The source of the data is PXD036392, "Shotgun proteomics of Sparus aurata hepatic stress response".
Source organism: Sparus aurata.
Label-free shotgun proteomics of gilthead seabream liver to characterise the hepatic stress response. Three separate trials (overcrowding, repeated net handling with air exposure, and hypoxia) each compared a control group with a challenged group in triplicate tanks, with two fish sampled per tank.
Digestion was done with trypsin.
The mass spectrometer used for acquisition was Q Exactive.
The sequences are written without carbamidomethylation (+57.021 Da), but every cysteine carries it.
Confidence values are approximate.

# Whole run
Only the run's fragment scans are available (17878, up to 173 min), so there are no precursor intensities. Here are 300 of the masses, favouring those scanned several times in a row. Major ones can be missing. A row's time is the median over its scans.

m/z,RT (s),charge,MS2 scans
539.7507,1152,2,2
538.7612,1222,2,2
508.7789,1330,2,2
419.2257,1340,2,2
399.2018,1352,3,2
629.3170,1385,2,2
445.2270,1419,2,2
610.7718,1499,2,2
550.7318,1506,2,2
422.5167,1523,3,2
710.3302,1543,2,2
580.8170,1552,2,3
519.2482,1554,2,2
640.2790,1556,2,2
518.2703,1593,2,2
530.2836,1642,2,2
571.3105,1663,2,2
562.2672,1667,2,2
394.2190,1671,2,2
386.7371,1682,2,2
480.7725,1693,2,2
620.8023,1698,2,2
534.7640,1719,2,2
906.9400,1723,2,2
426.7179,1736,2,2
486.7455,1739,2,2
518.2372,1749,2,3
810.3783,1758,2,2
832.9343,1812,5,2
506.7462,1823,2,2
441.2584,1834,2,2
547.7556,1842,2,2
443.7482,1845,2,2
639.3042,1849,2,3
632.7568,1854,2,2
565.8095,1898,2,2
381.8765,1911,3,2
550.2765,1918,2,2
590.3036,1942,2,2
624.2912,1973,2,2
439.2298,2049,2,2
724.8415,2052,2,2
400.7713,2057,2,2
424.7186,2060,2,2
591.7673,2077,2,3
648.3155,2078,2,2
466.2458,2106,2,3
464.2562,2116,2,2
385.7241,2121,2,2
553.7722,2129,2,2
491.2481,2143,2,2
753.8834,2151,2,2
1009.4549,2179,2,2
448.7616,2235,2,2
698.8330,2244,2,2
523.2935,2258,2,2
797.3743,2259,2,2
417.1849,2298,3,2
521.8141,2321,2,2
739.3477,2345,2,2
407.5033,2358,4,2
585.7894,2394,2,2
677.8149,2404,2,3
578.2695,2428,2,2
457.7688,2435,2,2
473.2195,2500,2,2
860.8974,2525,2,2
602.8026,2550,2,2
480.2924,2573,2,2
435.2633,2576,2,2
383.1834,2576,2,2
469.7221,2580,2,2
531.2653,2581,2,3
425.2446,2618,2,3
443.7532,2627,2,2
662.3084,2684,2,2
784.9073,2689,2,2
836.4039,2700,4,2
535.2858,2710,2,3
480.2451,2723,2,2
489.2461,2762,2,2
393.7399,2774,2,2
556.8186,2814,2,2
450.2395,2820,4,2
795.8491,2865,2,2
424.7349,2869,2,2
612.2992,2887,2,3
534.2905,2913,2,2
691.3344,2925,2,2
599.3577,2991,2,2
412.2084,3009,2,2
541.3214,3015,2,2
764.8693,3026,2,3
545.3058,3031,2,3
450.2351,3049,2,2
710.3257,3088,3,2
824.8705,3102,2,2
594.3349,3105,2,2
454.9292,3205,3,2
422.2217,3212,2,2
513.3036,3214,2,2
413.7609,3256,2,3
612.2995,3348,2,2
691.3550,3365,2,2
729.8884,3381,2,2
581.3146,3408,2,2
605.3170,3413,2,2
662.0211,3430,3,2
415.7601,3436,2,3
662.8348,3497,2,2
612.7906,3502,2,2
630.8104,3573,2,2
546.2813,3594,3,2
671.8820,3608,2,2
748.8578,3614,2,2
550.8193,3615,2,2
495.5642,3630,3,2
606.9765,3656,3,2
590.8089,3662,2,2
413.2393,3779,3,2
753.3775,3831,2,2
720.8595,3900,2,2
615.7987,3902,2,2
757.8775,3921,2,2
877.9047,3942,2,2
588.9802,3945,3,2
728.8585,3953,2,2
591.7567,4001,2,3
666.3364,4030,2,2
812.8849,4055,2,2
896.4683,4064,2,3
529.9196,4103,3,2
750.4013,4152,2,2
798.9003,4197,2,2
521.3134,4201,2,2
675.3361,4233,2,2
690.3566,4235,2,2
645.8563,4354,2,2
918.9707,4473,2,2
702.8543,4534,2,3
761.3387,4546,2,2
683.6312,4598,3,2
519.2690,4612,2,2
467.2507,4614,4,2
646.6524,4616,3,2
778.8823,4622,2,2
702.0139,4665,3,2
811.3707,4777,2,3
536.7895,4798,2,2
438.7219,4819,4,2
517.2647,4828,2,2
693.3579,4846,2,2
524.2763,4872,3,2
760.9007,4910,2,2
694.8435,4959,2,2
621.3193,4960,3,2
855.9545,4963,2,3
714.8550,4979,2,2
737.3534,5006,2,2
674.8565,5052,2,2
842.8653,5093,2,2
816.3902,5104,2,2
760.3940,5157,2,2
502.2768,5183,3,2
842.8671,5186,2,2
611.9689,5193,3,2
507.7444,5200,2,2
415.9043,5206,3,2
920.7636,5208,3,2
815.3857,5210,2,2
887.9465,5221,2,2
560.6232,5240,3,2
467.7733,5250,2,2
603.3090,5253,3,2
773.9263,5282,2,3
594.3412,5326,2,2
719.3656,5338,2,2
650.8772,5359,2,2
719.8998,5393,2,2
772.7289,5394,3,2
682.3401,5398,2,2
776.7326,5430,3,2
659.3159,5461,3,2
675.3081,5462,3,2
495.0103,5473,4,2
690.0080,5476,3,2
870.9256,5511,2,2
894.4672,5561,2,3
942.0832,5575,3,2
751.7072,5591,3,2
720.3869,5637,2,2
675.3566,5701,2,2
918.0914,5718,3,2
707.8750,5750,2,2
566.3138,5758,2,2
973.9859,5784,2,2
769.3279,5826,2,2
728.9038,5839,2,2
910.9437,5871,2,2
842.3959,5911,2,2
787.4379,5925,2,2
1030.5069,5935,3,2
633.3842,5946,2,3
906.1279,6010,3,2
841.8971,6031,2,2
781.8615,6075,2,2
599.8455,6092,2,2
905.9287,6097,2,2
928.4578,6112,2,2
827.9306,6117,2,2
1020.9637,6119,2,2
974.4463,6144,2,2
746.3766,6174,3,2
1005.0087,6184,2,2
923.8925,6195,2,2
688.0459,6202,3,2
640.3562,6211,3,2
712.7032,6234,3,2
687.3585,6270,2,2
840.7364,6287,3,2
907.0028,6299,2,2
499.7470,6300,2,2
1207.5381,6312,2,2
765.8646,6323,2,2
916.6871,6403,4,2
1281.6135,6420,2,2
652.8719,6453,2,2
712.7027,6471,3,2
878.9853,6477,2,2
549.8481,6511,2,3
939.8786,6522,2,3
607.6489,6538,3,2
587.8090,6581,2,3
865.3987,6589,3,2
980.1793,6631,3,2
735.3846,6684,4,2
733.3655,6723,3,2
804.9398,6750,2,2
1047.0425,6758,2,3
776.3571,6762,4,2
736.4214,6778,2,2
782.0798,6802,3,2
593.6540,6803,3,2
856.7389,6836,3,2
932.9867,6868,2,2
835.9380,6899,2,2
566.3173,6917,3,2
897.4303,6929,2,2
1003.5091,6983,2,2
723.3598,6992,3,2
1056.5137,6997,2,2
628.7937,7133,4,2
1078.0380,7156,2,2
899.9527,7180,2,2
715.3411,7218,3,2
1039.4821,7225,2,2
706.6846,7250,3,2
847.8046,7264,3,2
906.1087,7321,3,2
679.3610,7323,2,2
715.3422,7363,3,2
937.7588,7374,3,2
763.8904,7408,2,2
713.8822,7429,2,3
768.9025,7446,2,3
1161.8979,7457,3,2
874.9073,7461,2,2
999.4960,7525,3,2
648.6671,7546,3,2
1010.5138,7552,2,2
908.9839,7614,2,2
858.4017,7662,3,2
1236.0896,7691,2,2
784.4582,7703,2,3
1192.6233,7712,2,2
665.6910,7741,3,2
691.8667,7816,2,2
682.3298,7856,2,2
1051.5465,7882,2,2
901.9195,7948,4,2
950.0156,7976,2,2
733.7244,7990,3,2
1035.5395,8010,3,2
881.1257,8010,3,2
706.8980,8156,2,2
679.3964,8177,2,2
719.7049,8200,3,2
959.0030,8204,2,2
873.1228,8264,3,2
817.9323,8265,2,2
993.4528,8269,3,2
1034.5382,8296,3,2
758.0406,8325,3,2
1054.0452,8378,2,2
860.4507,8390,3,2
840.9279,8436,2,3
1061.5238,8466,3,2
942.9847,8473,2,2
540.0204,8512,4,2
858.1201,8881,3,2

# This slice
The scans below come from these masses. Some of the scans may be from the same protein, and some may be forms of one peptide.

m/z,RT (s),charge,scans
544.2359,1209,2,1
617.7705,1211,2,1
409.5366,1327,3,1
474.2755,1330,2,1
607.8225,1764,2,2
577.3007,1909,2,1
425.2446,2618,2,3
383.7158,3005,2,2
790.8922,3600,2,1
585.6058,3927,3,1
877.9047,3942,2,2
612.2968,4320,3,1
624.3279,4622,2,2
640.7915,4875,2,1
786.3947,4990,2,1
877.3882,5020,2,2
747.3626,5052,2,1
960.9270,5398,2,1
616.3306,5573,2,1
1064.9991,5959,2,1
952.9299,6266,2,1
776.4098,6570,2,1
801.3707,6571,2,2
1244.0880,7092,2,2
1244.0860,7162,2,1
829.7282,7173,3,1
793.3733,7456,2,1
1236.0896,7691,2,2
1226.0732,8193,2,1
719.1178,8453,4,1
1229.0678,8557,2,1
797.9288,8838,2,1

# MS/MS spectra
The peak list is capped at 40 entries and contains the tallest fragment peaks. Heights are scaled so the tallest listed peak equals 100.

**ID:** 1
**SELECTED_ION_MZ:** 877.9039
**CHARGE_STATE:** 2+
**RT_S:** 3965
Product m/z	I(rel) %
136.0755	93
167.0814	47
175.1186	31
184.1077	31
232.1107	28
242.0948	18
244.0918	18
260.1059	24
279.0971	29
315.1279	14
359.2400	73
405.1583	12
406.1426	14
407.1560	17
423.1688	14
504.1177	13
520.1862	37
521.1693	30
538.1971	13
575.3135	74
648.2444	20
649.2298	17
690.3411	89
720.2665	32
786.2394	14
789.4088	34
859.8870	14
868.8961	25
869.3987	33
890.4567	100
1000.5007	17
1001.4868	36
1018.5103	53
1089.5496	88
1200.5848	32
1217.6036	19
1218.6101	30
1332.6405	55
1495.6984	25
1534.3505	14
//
Match: QMYDQAQTVDTDALR - 99%
Protein: Apolipoprotein A-I (apoa1, O42175)
Fragment assignments: Imm-Y (136.0755), y1 (175.1186), a2 (232.1107), b2-H2O (242.0948), internal DQ (244.0918), b2 (260.1059), internal YD (279.0971), internal DQA (315.1279), y3 (359.2400), b3-H2O (405.1583), b3-NH3 (406.1426), internal YDQ (407.1560), b3 (423.1688), b4-H2O (520.1862), b4-NH3 (521.1693), b4 (538.1971), y5 (575.3135), b5-H2O (648.2444), b5-NH3 (649.2298), y6 (690.3411), b6-NH3 (720.2665), y7 (789.4088), precursor-H2O^2+ (868.8961), precursor-H2O^2+ 13C (869.3987), y8 (890.4567), y9-H2O (1000.5007), y9-NH3 (1001.4868), y9 (1018.5103), y10 (1089.5496), y11-NH3 (1200.5848), y11 (1217.6036), y12 (1332.6405), y13 (1495.6984)

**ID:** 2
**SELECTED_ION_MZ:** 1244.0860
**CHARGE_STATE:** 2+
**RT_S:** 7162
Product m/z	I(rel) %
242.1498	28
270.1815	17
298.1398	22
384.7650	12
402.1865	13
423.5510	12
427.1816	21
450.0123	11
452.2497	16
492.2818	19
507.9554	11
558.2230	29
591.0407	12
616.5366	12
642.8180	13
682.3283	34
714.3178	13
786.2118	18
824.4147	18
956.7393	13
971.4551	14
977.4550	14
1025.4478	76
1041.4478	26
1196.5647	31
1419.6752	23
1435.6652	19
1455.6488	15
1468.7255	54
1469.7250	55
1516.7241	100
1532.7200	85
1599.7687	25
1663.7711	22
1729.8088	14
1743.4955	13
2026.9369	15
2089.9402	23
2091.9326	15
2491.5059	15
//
Match: GVIQPAEEM(+15.99)PPPTVPMDYSWAR - 90%
Protein: ATP-citrate synthase (ACLY, A0A671XM43)
Fragment assignments: b3 (270.1815), internal PAE (298.1398), internal PAEE (427.1816), internal PPPTV (492.2818), y5 (682.3283), b8 (824.4147), b9 (971.4551), y8 (1025.4478), y12 (1419.6752), y13 (1516.7241), y14-CH4SO (1599.7687), y14 (1663.7711), y18 (2089.9402)

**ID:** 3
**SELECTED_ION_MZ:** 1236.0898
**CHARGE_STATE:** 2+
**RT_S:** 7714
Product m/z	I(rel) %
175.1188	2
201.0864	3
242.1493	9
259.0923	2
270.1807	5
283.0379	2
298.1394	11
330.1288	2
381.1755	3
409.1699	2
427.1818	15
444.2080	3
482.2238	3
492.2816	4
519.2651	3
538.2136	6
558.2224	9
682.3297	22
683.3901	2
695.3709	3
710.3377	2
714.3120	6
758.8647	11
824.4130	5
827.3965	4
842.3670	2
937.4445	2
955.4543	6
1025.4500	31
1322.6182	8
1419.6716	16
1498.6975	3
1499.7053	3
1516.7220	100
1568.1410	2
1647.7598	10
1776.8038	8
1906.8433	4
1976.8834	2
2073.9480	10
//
Compared with scan 2, the neutral mass is about 15.99 Da lighter. Shared peaks include scan 2's b3, b8, y5, y8, y12 and y13. Moved by the same mass: that scan's b9 to 955.4543, y14 to 1647.7598, y18 to 2073.9480.
Match: GVIQPAEEMPPPTVPMDYSWAR - 99%
Protein: ATP-citrate synthase (ACLY, A0A671XM43)
Fragment assignments: y1 (175.1188), internal AE (201.0864), internal IQ (242.1493), internal EE (259.0923), b3 (270.1807), internal PAE (298.1394), internal AEE (330.1288), internal PAEE (427.1818), internal PPPTV (492.2816), y4 (519.2651), internal PAEEM (558.2224), y5 (682.3297), b7 (695.3709), y12^2+ (710.3377), y13^2+ (758.8647), b8 (824.4130), b9-H2O (937.4445), b9 (955.4543), y8 (1025.4500), y11 (1322.6182), y12 (1419.6716), y13-NH3 (1499.7053), y13 (1516.7220), y14 (1647.7598), y15 (1776.8038), y17 (1976.8834), y18 (2073.9480)

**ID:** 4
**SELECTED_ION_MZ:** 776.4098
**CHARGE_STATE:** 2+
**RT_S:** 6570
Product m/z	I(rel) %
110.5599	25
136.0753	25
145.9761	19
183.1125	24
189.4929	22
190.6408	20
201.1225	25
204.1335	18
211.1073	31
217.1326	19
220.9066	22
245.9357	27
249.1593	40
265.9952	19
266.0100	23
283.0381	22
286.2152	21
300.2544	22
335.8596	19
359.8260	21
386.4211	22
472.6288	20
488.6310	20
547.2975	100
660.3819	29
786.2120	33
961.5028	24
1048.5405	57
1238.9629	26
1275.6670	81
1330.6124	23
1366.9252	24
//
Match: YIGGLSTAEIPQFR - 90%
Protein: Dihydropyrimidine dehydrogenase [NADP(+)] (DPYD, A0A671UTQ1)
Fragment assignments: Imm-Y (136.0753), a2 (249.1593), y4 (547.2975), y5 (660.3819), y8 (961.5028), y9 (1048.5405), y12 (1275.6670)

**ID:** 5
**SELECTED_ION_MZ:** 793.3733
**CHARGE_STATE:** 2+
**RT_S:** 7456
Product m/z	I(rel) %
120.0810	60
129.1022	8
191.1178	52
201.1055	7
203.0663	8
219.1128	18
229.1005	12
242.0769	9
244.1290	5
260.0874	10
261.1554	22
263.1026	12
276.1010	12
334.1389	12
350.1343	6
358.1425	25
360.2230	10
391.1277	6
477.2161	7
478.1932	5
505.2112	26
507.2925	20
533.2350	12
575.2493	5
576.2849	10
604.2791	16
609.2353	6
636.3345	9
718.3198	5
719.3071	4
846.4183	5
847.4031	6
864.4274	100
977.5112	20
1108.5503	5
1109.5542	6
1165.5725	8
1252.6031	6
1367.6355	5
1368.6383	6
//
Match: AFDSGMLPMEFVNK - 99%
Protein: ATP-citrate synthase (ACLY, A0A671XM43)
Fragment assignments: Imm-F (120.0810), y1-H2O (129.1022), a2 (191.1178), internal PM-CO (201.1055), internal DS (203.0663), b2 (219.1128), internal PM (229.1005), internal DSG-H2O (242.0769), y2-NH3 (244.1290), internal DSG (260.0874), y2 (261.1554), internal FD (263.1026), internal SGM (276.1010), b3 (334.1389), internal FDS (350.1343), internal PME (358.1425), y3 (360.2230), internal DSGM (391.1277), b5 (478.1932), internal PMEF (505.2112), y4 (507.2925), internal PMEFV (604.2791), b6 (609.2353), y5 (636.3345), internal PMEFVN (718.3198), y7-H2O (846.4183), y7-NH3 (847.4031), y7 (864.4274), y8 (977.5112), y9 (1108.5503), y9 13C (1109.5542), y10 (1165.5725), y11 (1252.6031), y12 (1367.6355), y12 13C (1368.6383)

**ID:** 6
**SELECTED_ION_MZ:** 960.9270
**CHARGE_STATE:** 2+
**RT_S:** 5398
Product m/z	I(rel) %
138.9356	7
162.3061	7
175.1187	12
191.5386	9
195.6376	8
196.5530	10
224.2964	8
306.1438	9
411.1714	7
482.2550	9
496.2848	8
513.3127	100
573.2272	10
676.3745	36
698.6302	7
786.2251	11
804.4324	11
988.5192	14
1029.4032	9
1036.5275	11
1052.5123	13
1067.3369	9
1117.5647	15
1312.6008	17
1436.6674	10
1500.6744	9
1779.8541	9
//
Match: SAFDSTMETM(+15.99)QYPQIR - 85%; alternatively SAFDSTM(+15.99)ETMQYPQIR - 15%
Too few site-determining ions to place the modification firmly.
Protein: ATP-citrate synthase (ACLY, A0A671XM43)
Fragment assignments for the leading candidate: y1 (175.1187), b3 (306.1438), y4-NH3 (496.2848), y4 (513.3127), y5 (676.3745), y6 (804.4324), y8-CH4SO (988.5192), y8 (1052.5123), y9-CH4SO (1117.5647), y10 (1312.6008), y12 (1500.6744)

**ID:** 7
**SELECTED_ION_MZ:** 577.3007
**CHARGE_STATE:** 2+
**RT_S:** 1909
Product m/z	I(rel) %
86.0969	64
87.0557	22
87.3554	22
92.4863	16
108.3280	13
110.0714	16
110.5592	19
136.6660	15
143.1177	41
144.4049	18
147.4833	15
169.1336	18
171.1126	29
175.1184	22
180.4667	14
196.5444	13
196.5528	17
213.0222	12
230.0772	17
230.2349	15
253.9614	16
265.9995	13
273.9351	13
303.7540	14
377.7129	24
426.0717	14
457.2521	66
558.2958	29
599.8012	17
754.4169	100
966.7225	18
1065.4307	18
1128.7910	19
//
Match: GLNDPVTPANR - 99%
Protein: Leucine rich pentatricopeptide repeat containing (LRPPRC, A0A671YBL8)
Fragment assignments: Imm-L/I (86.0969), Imm-N (87.0557), a2 (143.1177), b2 (171.1126), y1 (175.1184), internal ND (230.0772), y7^2+ (377.7129), y4 (457.2521), y5 (558.2958), y7 (754.4169)

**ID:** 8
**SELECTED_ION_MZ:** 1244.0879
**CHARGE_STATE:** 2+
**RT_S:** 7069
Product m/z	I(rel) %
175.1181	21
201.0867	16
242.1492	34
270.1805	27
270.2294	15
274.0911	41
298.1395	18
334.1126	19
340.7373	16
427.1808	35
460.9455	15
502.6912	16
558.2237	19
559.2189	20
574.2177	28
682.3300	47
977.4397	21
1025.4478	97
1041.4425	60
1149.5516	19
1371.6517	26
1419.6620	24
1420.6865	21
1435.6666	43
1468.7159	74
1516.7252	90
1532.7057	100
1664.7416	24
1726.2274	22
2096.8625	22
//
The same precursor as scan 2, but 2 min earlier. Shared peaks include that scan's b3, y5, y8, y12 and y13.
Match: GVIQPAEEM(+15.99)PPPTVPMDYSWAR - 65%; alternatively GVIQPAEEMPPPTVPM(+15.99)DYSWAR - 25%
Too few site-determining ions to place the modification firmly.
Protein: ATP-citrate synthase (ACLY, A0A671XM43)
Fragment assignments for the leading candidate: y1 (175.1181), b3 (270.1805), internal PAE (298.1395), internal PAEE (427.1808), internal PAEEM(+15.99) (574.2177), y5 (682.3300), y8 (1025.4478), y12 (1419.6620), y13 (1516.7252)

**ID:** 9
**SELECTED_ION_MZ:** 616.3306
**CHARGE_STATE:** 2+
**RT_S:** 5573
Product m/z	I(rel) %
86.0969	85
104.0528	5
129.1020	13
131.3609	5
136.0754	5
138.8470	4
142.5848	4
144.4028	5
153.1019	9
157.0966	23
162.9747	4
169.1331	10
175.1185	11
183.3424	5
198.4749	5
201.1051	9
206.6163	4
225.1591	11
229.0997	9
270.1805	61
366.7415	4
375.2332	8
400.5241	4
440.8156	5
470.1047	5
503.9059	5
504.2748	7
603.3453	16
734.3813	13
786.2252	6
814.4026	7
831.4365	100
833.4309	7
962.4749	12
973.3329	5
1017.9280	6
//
Match: GVLMPMVETVR - 99%
Protein: a variant or close relative of Apolipoprotein A-I (apoa1, O42175)
Fragment assignments: Imm-L/I (86.0969), Imm-M (104.0528), a2 (129.1020), b2 (157.0966), y1 (175.1185), internal MP-CO (201.1051), internal MP (229.0997), b3 (270.1805), y3 (375.2332), y4 (504.2748), y5 (603.3453), y6 (734.3813), y7-NH3 (814.4026), y7 (831.4365), y8 (962.4749)

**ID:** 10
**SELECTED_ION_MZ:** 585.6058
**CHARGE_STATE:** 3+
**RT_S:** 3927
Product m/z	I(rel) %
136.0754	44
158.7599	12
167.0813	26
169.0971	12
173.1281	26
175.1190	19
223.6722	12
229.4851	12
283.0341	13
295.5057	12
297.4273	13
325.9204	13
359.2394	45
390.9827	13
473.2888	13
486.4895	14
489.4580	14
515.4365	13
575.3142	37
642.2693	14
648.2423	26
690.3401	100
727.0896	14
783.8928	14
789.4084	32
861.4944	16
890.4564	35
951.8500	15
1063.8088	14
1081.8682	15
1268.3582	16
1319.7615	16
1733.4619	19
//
The same neutral mass as scan 1, at another charge. The peaks in common include scan 1's y1, y3, y5, y6, y7 and y8.
Match: QMYDQAQTVDTDALR - 90%
Protein: Apolipoprotein A-I (apoa1, O42175)
Fragment assignments: Imm-Y (136.0754), y1 (175.1190), y3 (359.2394), y5 (575.3142), b5-H2O (648.2423), y6 (690.3401), y7 (789.4084), y8 (890.4564)

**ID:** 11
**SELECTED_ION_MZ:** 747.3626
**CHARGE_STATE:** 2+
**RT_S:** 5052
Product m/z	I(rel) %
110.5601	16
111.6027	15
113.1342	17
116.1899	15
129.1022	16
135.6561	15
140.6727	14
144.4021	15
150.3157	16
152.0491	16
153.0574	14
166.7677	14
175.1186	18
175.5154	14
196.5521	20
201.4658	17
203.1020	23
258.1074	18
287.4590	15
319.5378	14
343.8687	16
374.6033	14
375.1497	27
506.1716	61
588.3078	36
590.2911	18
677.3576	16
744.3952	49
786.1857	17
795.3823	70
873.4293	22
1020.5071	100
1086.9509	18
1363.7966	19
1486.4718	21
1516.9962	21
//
Match: TTDGVFEGVAIGGDR - 99%
Protein: ATP-citrate synthase (ACLY, A0A671XM43)
Fragment assignments: y1 (175.1186), b2 (203.1020), b4 (375.1497), y6 (588.3078), y8 (744.3952), y10 (1020.5071)

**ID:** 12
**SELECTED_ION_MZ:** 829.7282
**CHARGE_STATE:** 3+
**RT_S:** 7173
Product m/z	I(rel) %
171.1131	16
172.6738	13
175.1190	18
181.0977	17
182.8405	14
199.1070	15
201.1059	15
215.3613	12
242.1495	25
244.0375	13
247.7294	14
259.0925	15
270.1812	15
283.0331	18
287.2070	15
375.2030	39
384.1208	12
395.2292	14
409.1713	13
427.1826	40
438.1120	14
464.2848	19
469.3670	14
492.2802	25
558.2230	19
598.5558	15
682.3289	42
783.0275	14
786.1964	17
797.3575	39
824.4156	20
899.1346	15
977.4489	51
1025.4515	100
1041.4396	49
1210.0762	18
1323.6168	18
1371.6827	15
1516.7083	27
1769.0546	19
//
Same neutral mass as scan 2, in a different charge state and at about the same time. Shared peaks include that scan's b3, b8, y5 and y8.
Match: GVIQPAEEM(+15.99)PPPTVPMDYSWAR - 80%; alternatively GVIQPAEEMPPPTVPM(+15.99)DYSWAR - 10%
Too few site-determining ions to place the modification firmly.
Protein: ATP-citrate synthase (ACLY, A0A671XM43)
Fragment assignments for the leading candidate: y1 (175.1190), b3 (270.1812), internal PPTV (395.2292), internal PAEE (427.1826), internal PPPTV (492.2802), y5 (682.3289), y6 (797.3575), b8 (824.4156), y8 (1025.4515)

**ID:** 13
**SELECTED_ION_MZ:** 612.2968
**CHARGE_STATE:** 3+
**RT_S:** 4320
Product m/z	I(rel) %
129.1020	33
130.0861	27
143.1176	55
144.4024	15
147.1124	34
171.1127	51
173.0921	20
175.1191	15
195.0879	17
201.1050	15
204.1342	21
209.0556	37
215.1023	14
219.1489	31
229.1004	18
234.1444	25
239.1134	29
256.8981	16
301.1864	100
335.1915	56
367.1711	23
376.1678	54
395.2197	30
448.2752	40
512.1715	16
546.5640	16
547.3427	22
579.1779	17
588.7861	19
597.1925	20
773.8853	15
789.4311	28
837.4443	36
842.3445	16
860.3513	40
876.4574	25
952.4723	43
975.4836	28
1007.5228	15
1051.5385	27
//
Match: THQYDTNVSPMFIPGK - 99%
Protein: Glycogen debranching enzyme (AGL, A0A671UB96)
Fragment assignments: y1-H2O (129.1020), y1-NH3 (130.0861), y1 (147.1124), y2 (204.1342), b2 (239.1134), y3 (301.1864), b3 (367.1711), internal PMF (376.1678), y7^2+ (395.2197), y7 (789.4311), b7-H2O (842.3445), b7 (860.3513), y8 (876.4574)

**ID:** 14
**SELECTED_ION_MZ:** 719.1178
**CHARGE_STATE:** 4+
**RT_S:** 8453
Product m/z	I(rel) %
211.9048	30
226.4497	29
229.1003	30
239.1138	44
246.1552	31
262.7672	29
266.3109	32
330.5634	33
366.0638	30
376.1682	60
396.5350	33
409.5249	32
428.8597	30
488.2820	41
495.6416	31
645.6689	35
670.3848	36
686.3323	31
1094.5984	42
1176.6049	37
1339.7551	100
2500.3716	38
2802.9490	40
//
Match: THQYDTNVSPMFIPGKIEEVVLEAR - 60%
Protein: Glycogen debranching enzyme (AGL, A0A671UB96), if the peptide is right
Fragment assignments: b2 (239.1138), y2 (246.1552), internal PMF (376.1682), y4 (488.2820), y12^2+ (670.3848), y12 (1339.7551)

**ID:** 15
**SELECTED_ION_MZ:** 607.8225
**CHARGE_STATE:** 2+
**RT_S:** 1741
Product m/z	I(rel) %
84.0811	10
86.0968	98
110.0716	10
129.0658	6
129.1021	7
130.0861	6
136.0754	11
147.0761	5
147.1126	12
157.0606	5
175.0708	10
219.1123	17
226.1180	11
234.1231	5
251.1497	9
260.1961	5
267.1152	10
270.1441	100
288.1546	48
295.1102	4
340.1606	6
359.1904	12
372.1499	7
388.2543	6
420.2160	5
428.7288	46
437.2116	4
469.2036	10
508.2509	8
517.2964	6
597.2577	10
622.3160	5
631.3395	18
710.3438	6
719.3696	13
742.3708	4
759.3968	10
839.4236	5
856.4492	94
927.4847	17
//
Match: SSLAPQNEQLK - 99%
Protein: Apolipoprotein A-I (apoa1, O42175)
Fragment assignments: Imm-K-NH3 (84.0811), Imm-L/I (86.0968), y1-H2O (129.1021), y1-NH3 (130.0861), a2 (147.0761), y1 (147.1126), b2-H2O (157.0606), b2 (175.0708), internal PQ (226.1180), y2 (260.1961), b3-H2O (270.1441), b3 (288.1546), internal PQN (340.1606), b4 (359.1904), internal QNE (372.1499), y3 (388.2543), y7-NH3^2+ (420.2160), y7^2+ (428.7288), internal PQNE (469.2036), y4 (517.2964), internal PQNEQ (597.2577), y5 (631.3395), internal PQNEQL (710.3438), y6-NH3 (742.3708), y6 (759.3968), y7-NH3 (839.4236), y7 (856.4492), y8 (927.4847)

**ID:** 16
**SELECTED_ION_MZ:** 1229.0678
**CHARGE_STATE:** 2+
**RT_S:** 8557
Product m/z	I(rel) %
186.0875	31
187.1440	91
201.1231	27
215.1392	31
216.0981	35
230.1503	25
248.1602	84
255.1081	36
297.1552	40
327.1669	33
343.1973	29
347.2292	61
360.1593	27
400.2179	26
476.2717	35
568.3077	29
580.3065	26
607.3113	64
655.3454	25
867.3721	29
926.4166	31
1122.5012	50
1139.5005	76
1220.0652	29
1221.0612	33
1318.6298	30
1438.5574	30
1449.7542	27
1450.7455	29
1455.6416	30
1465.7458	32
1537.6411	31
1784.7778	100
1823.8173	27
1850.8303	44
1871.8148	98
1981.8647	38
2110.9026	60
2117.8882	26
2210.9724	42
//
Match: TLQGSVSPMTDSFYNTVMEVTK with a sodium ion in place of a proton (+21.982 Da); the site is not settled - 90%
Protein: Apolipoprotein A-I (apoa1, O42175)
Fragment assignments: internal QG (186.0875), a2 (187.1440), internal TV (201.1231), b2 (215.1392), internal NT (216.0981), y2-H2O (230.1503), y2 (248.1602), b3 (343.1973), y3 (347.2292), internal VME (360.1593), b4 (400.2179), y4 (476.2717), b6-H2O (568.3077), y5 (607.3113), b7-H2O (655.3454), b11 (1139.5005), precursor-H2O^2+ (1220.0652), y11 (1318.6298), y12 (1455.6416), y15 (1784.7778), b17 (1850.8303), y16 (1871.8148), b18 (1981.8647), b19 (2110.9026)

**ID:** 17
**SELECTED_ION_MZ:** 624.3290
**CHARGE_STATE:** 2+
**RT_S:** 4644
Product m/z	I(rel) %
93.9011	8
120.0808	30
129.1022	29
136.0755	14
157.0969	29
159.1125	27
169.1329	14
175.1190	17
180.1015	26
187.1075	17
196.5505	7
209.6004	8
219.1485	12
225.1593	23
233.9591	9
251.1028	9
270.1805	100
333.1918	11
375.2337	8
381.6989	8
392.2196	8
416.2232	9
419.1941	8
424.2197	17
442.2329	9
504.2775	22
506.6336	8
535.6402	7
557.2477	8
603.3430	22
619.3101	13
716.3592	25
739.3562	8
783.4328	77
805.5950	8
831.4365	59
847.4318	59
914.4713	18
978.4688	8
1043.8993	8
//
Relative to scan 9, the neutral mass is about 16.00 Da heavier. Shared peaks include scan 9's b2, b3, y1, y3, y4 and y5. Shifted by that mass: scan 9's y7 to 847.4318, y8 to 978.4688.
Match: GVLMPM(+15.99)VETVR - 80%; alternatively GVLM(+15.99)PMVETVR - 15%
Too few site-determining ions to place the modification firmly.
Protein: a variant or close relative of Apolipoprotein A-I (apoa1, O42175)
Fragment assignments for the leading candidate: a2 (129.1022), b2 (157.0969), y1 (175.1190), b3 (270.1805), y3 (375.2337), y7-CH4SO^2+ (392.2196), y7^2+ (424.2197), y4 (504.2775), y5 (603.3430), y7-CH4SO (783.4328), y7 (847.4318), y8-CH4SO (914.4713), y8 (978.4688)

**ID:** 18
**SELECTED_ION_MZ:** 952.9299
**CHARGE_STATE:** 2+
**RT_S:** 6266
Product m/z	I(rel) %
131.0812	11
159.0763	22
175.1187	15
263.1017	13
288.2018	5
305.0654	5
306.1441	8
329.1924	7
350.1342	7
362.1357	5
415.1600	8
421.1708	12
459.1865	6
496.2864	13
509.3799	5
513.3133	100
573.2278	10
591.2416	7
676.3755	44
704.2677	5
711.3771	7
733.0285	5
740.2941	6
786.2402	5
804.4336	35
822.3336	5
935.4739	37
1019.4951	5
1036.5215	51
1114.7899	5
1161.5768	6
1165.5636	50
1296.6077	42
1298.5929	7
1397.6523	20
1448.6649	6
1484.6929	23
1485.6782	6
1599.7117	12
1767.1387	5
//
Compared with scan 6, the neutral mass is about 15.99 Da lighter. Recurring here: scan 6's b3, y1, y4, y5 and y6. Moved by the same mass: that scan's y8 to 1036.5215, y10 to 1296.6077, y12 to 1484.6929.
Match: SAFDSTMETMQYPQIR - 99%
Protein: ATP-citrate synthase (ACLY, A0A671XM43)
Fragment assignments: a2 (131.0812), b2 (159.0763), y1 (175.1187), internal FD (263.1017), y2 (288.2018), b3 (306.1441), internal FDS (350.1342), internal TME (362.1357), b4 (421.1708), y4-NH3 (496.2864), y4 (513.3133), b6-H2O (591.2416), y5 (676.3755), b7 (740.2941), y6 (804.4336), y7 (935.4739), y8-NH3 (1019.4951), y8 (1036.5215), y9 (1165.5636), y10 (1296.6077), y11 (1397.6523), y12 (1484.6929), y13 (1599.7117)

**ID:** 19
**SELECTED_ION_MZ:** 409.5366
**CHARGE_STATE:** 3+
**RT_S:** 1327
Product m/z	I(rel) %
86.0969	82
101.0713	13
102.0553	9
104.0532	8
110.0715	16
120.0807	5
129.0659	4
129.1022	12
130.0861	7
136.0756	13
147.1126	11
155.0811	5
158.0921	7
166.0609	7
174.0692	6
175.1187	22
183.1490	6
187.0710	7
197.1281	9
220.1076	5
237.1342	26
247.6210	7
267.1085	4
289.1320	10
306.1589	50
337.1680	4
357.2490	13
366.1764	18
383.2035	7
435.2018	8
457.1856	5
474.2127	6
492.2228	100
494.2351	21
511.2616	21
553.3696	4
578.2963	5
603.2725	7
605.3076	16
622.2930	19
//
Match: VHEQQLGEMR - 99%
Protein: Myosin-9 (MYH9, A0A671YF98)
Fragment assignments: Imm-L/I (86.0969), Imm-Q (101.0713), Imm-E (102.0553), Imm-M (104.0532), Imm-H (110.0715), y1-NH3 (158.0921), y1 (175.1187), internal GE (187.0710), b2 (237.1342), b4^2+ (247.6210), internal HE (267.1085), y2-NH3 (289.1320), y2 (306.1589), b3 (366.1764), y3 (435.2018), y4-H2O (474.2127), y4 (492.2228), b4 (494.2351), y5 (605.3076), b5 (622.2930)

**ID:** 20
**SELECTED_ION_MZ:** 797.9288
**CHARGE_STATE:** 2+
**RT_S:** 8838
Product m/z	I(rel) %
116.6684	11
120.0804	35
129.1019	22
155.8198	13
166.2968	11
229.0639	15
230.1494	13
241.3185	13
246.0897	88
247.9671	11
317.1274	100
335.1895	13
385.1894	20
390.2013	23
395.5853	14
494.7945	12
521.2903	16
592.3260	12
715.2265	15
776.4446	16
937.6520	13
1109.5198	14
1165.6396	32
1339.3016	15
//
Match: MNAIFEIIAASVTKS - 99%
Protein: Apolipoprotein A-I (apoa1, O42175)
Fragment assignments: Imm-F (120.0804), b2-NH3 (229.0639), internal TK (230.1494), b2 (246.0897), b3 (317.1274), y3 (335.1895), internal IFE (390.2013), y5 (521.2903), y6 (592.3260), y8 (776.4446), y11 (1165.6396)

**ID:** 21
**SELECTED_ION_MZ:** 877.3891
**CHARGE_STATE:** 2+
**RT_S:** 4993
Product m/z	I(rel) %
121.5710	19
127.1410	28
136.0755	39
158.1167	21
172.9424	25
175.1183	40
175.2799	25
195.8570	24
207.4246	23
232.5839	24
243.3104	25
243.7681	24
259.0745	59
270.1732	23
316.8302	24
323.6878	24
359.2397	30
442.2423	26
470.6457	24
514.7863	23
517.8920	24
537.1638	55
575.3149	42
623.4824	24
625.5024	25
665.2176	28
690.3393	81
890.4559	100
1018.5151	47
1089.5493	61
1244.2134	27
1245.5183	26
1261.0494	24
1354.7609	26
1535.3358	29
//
Compared with scan 1, the neutral mass is about 1.03 Da lighter. Shared peaks include that scan's y1, y3, y5, y6, y8, y9 and y10. Shifted by that mass: that scan's b2 to 259.0745, b4 to 537.1638.
Match: (-17.03)-QM(+15.99)YDQAQTVDTDALR - 99%
Protein: Apolipoprotein A-I (apoa1, O42175)
Fragment assignments: Imm-Y (136.0755), y1 (175.1183), b2 (259.0745), y3 (359.2397), b4 (537.1638), y5 (575.3149), b5 (665.2176), y6 (690.3393), y8 (890.4559), y9 (1018.5151), y10 (1089.5493)

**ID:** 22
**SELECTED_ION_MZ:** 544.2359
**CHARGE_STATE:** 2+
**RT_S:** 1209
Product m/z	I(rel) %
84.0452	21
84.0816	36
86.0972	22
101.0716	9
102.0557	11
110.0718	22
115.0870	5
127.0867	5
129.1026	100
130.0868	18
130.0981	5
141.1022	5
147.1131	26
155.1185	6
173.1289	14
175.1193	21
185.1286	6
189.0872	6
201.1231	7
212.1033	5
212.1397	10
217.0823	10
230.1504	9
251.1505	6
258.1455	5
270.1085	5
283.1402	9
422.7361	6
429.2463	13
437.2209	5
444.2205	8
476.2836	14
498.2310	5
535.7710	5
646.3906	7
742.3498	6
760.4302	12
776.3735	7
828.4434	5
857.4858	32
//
Match: SEESDHVER - 50%
Protein: Hemopexin (hpxa, A0A671W147), if the peptide is right
Fragment assignments: Imm-E-H2O (84.0452), Imm-E (102.0557), Imm-H (110.0718), y1 (175.1193), a2 (189.0872), b2 (217.0823), y6 (742.3498)

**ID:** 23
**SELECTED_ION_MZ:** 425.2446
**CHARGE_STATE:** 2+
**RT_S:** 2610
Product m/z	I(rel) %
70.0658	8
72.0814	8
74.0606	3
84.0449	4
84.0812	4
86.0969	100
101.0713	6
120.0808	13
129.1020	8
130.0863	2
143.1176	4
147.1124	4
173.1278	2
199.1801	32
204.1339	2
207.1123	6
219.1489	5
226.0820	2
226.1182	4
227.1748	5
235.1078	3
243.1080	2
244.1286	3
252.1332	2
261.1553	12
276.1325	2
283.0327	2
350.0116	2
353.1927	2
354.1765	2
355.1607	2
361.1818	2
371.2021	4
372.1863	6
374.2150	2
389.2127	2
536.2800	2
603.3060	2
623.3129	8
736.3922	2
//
Match: LLSFQNK - 99%
Protein: Ferritin (LOC115576013, A0A671X9N9)
Fragment assignments: Imm-Q-NH3 (84.0449), Imm-K-NH3 (84.0812), Imm-L/I (86.0969), Imm-Q (101.0713), Imm-F (120.0808), y1-H2O (129.1020), y1-NH3 (130.0863), y1 (147.1124), a2 (199.1801), internal SF-CO (207.1123), b2 (227.1748), internal SF (235.1078), internal QN (243.1080), y2-NH3 (244.1286), y2 (261.1553), internal FQ (276.1325), y3-H2O (371.2021), y3-NH3 (372.1863), y3 (389.2127), y4 (536.2800), y5 (623.3129), y6 (736.3922)

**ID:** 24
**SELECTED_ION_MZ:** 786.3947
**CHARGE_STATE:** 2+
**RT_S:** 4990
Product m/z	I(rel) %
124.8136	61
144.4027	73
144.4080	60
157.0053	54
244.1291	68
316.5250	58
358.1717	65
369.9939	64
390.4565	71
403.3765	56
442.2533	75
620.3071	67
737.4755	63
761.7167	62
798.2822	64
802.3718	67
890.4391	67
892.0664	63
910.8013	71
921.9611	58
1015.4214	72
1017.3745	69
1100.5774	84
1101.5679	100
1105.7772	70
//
Match: SGVNNPLAQADWATK - 90%
Protein: a variant or close relative of Myosin-9 (MYH9, A0A671YF98)
Fragment assignments: b3 (244.1291), b4 (358.1717), y5 (620.3071), y7-NH3 (802.3718), y8 (890.4391), y10 (1100.5774)

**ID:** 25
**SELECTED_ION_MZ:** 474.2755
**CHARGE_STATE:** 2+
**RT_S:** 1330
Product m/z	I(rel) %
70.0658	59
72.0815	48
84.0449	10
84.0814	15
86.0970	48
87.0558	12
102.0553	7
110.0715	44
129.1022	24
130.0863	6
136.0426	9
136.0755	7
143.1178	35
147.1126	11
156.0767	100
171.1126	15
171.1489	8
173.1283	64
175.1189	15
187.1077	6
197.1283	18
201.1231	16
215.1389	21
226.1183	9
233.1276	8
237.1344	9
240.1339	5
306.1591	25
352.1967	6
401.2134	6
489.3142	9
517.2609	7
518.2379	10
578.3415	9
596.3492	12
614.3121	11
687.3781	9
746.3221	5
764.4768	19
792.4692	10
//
Match: RGVPVSPVH - 90%
Protein: Dihydropyrimidine dehydrogenase [NADP(+)] (DPYD, A0A671UTQ1)
Fragment assignments: Imm-P (70.0658), Imm-V (72.0815), Imm-H (110.0715), y1 (156.0767), y2-H2O (237.1344), y3 (352.1967), b6-H2O (578.3415), b6 (596.3492), a8 (764.4768), b8 (792.4692)

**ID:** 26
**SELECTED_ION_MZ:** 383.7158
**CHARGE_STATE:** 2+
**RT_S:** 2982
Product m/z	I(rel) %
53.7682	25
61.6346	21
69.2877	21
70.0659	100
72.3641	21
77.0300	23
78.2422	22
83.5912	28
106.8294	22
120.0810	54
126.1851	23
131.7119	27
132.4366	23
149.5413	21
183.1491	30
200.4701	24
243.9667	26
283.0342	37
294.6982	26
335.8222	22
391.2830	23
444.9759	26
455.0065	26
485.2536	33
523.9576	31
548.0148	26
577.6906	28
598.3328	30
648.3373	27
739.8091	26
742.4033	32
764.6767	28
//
Match: not identified

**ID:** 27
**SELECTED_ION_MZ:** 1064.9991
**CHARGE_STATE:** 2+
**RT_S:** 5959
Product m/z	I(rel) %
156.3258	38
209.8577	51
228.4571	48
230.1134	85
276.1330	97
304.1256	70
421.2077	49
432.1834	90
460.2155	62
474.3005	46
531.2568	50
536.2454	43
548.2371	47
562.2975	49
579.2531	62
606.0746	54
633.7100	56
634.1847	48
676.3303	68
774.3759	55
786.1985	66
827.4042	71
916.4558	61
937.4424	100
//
Match: TFQTAAATAATSAAQGTFQGNN - 60%
Protein: Secretory carrier-associated membrane protein (SCAMP2, A0A671X9Q5), if the peptide is right
Fragment assignments: internal SAA (230.1134), y3 (304.1256), y4 (432.1834), b4-H2O (460.2155), b5-H2O (531.2568), y5 (579.2531), b8-H2O (774.3759), b10-H2O (916.4558)

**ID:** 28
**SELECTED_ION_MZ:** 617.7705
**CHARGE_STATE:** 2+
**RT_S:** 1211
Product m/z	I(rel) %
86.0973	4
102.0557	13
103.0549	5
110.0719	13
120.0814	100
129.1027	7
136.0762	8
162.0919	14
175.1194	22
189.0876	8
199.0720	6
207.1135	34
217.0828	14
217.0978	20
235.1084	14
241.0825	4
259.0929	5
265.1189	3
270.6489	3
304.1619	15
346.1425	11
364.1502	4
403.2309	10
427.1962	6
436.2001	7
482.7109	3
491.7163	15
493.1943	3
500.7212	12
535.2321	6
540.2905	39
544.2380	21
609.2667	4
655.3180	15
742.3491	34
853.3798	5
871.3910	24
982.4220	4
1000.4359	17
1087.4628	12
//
Match: FSEESDHVER - 99%
Protein: Hemopexin (hpxa, A0A671W147)
Fragment assignments: Imm-E (102.0557), Imm-H (110.0719), Imm-F (120.0814), y1 (175.1194), internal SE-CO (189.0876), internal SE-H2O (199.0720), a2 (207.1135), internal SE (217.0828), b2-H2O (217.0978), b2 (235.1084), internal EE-H2O (241.0825), internal EE (259.0929), y2 (304.1619), b3-H2O (346.1425), b3 (364.1502), y3 (403.2309), y7-H2O^2+ (427.1962), y7^2+ (436.2001), y8-H2O^2+ (491.7163), b4 (493.1943), y8^2+ (500.7212), y9-H2O^2+ (535.2321), y4 (540.2905), y9^2+ (544.2380), y5 (655.3180), y6 (742.3491), y7-H2O (853.3798), y7 (871.3910), y8-H2O (982.4220), y8 (1000.4359), y9 (1087.4628)

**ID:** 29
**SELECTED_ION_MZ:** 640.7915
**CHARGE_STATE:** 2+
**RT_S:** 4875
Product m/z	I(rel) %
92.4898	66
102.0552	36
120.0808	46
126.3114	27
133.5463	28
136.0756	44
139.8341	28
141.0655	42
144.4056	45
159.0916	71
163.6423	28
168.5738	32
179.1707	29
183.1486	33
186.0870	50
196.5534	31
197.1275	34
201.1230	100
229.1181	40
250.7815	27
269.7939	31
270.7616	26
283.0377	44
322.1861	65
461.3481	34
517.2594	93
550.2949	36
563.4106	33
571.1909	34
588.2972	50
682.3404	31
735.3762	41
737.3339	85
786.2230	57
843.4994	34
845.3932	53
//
Match: DIDWYAPSGEK - 90%
Protein: Neural cell adhesion molecule 1a (NCAM1, A0A671VW79)
Fragment assignments: Imm-E (102.0552), Imm-Y (136.0756), Imm-W (159.0916), a2 (201.1230), b2 (229.1181), y5 (517.2594), y6 (588.2972)

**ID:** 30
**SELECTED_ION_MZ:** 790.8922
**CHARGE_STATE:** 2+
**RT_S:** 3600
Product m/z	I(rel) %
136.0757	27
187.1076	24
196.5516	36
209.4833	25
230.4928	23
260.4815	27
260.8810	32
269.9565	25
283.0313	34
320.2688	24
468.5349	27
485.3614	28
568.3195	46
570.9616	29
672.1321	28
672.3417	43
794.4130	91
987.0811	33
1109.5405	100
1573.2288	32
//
Match: VSVADPSMPEPGAAPR - 90%
Protein: Monoglyceride lipase (MGLL, A0A671YTE6)
Fragment assignments: b2 (187.1076), y6 (568.3195), y8 (794.4130), y11 (1109.5405)

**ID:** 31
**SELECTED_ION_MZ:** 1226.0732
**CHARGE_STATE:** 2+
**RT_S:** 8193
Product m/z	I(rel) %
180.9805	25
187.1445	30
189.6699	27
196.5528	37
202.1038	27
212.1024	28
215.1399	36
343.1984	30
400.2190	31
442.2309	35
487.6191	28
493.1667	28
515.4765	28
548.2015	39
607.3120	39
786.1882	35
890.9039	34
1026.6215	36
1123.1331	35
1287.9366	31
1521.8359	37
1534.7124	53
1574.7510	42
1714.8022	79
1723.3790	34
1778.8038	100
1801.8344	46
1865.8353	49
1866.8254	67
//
Against scan 16, the neutral mass is about 5.99 Da lighter. Recurring here: scan 16's b2, b3, b4 and y5. Moved by the same mass: scan 16's y15 to 1778.8038, y16 to 1865.8353.
Match: TLQGSVSPM(+15.99)TDSFYNTVMEVTK - 90%
Protein: Apolipoprotein A-I (apoa1, O42175)
Fragment assignments: a2 (187.1445), b2 (215.1399), b3 (343.1984), b4 (400.2190), internal PM(+15.99)TDS (548.2015), y5 (607.3120), y13 (1534.7124), y15-CH4SO (1714.8022), y15 (1778.8038), y16-CH4SO (1801.8344), y16 (1865.8353), y16 13C (1866.8254)

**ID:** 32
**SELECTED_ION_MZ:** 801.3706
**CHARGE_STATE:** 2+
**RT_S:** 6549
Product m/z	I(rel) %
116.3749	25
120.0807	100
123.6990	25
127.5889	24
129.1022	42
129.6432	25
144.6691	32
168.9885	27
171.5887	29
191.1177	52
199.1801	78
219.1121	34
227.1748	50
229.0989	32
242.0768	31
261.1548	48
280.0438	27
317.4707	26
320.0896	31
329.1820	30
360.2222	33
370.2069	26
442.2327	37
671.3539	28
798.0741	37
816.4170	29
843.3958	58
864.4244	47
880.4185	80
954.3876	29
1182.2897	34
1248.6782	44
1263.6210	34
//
Against scan 5, the neutral mass is about 15.99 Da heavier. Recurring here: that scan's b2, y2, y3 and y7.
Match: AFDSGM(+15.99)LPMEFVNK - 65%; alternatively AFDSGMLPM(+15.99)EFVNK - 25%
Too few site-determining ions to place the modification firmly.
Protein: ATP-citrate synthase (ACLY, A0A671XM43)
Fragment assignments for the leading candidate: Imm-F (120.0807), y1-H2O (129.1022), a2 (191.1177), b2 (219.1121), y2 (261.1548), y3 (360.2222), y7 (864.4244)

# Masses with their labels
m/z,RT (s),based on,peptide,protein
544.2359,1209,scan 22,SEESDHVER (uncertain),"hpxa, if the peptide is right"
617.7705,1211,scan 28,FSEESDHVER,hpxa
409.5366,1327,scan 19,VHEQQLGEMR,MYH9
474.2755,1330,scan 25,RGVPVSPVH,DPYD
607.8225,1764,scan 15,SSLAPQNEQLK,apoa1
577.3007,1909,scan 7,GLNDPVTPANR,LRPPRC
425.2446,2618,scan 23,LLSFQNK,Ferritin (A0A671X9N9)
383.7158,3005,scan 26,unknown,-
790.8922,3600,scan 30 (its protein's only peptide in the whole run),VSVADPSMPEPGAAPR,MGLL (rests on one peptide)
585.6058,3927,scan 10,QMYDQAQTVDTDALR,apoa1
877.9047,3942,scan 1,QMYDQAQTVDTDALR,apoa1
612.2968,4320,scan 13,THQYDTNVSPMFIPGK,AGL
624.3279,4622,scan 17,GVLMPM(+15.99)VETVR (site uncertain),a variant or close relative of apoa1
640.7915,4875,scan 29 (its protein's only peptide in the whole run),DIDWYAPSGEK,NCAM1 (rests on one peptide)
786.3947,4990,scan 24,SGVNNPLAQADWATK,a variant or close relative of MYH9
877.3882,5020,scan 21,(-17.03)-QM(+15.99)YDQAQTVDTDALR,apoa1
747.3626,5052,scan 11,TTDGVFEGVAIGGDR,ACLY
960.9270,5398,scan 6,SAFDSTMETM(+15.99)QYPQIR (site uncertain),ACLY
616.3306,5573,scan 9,GVLMPMVETVR,a variant or close relative of apoa1
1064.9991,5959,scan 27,TFQTAAATAATSAAQGTFQGNN (uncertain),"SCAMP2, if the peptide is right"
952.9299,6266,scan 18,SAFDSTMETMQYPQIR,ACLY
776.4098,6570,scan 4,YIGGLSTAEIPQFR,DPYD
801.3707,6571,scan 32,AFDSGM(+15.99)LPMEFVNK (site uncertain),ACLY
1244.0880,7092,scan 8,GVIQPAEEM(+15.99)PPPTVPMDYSWAR (site uncertain),ACLY
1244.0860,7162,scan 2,GVIQPAEEM(+15.99)PPPTVPMDYSWAR,ACLY
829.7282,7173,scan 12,GVIQPAEEM(+15.99)PPPTVPMDYSWAR (site uncertain),ACLY
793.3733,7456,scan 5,AFDSGMLPMEFVNK,ACLY
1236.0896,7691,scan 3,GVIQPAEEMPPPTVPMDYSWAR,ACLY
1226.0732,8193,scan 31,TLQGSVSPM(+15.99)TDSFYNTVMEVTK,apoa1
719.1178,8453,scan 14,THQYDTNVSPMFIPGKIEEVVLEAR (uncertain),"AGL, if the peptide is right"
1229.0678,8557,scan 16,"TLQGSVSPMTDSFYNTVMEVTK and a sodium ion in place of a proton (+21.982 Da), position not fixed by the fragments",apoa1
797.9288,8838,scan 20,MNAIFEIIAASVTKS,apoa1

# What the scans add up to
- Scans 1, 9, 10, 15, 16, 17, 20, 21 and 31: 5 peptides of Apolipoprotein A-I (apoa1, O42175) or of its close relatives.
- Scans 2, 3, 5, 6, 8, 11, 12, 18 and 32: 4 peptides of ATP-citrate synthase (ACLY, A0A671XM43). These scans cover residues 579-594, 679-693, 810-831 and 951-964 of its 1103 residues.
- Scans 4 and 25: 2 peptides of Dihydropyrimidine dehydrogenase [NADP(+)] (DPYD, A0A671UTQ1). These scans cover residues 219-232 and 1012-1020 of its 1020 residues.
- Scans 19 and 24: 2 peptides of Myosin-9 (MYH9, A0A671YF98) or of its close relatives.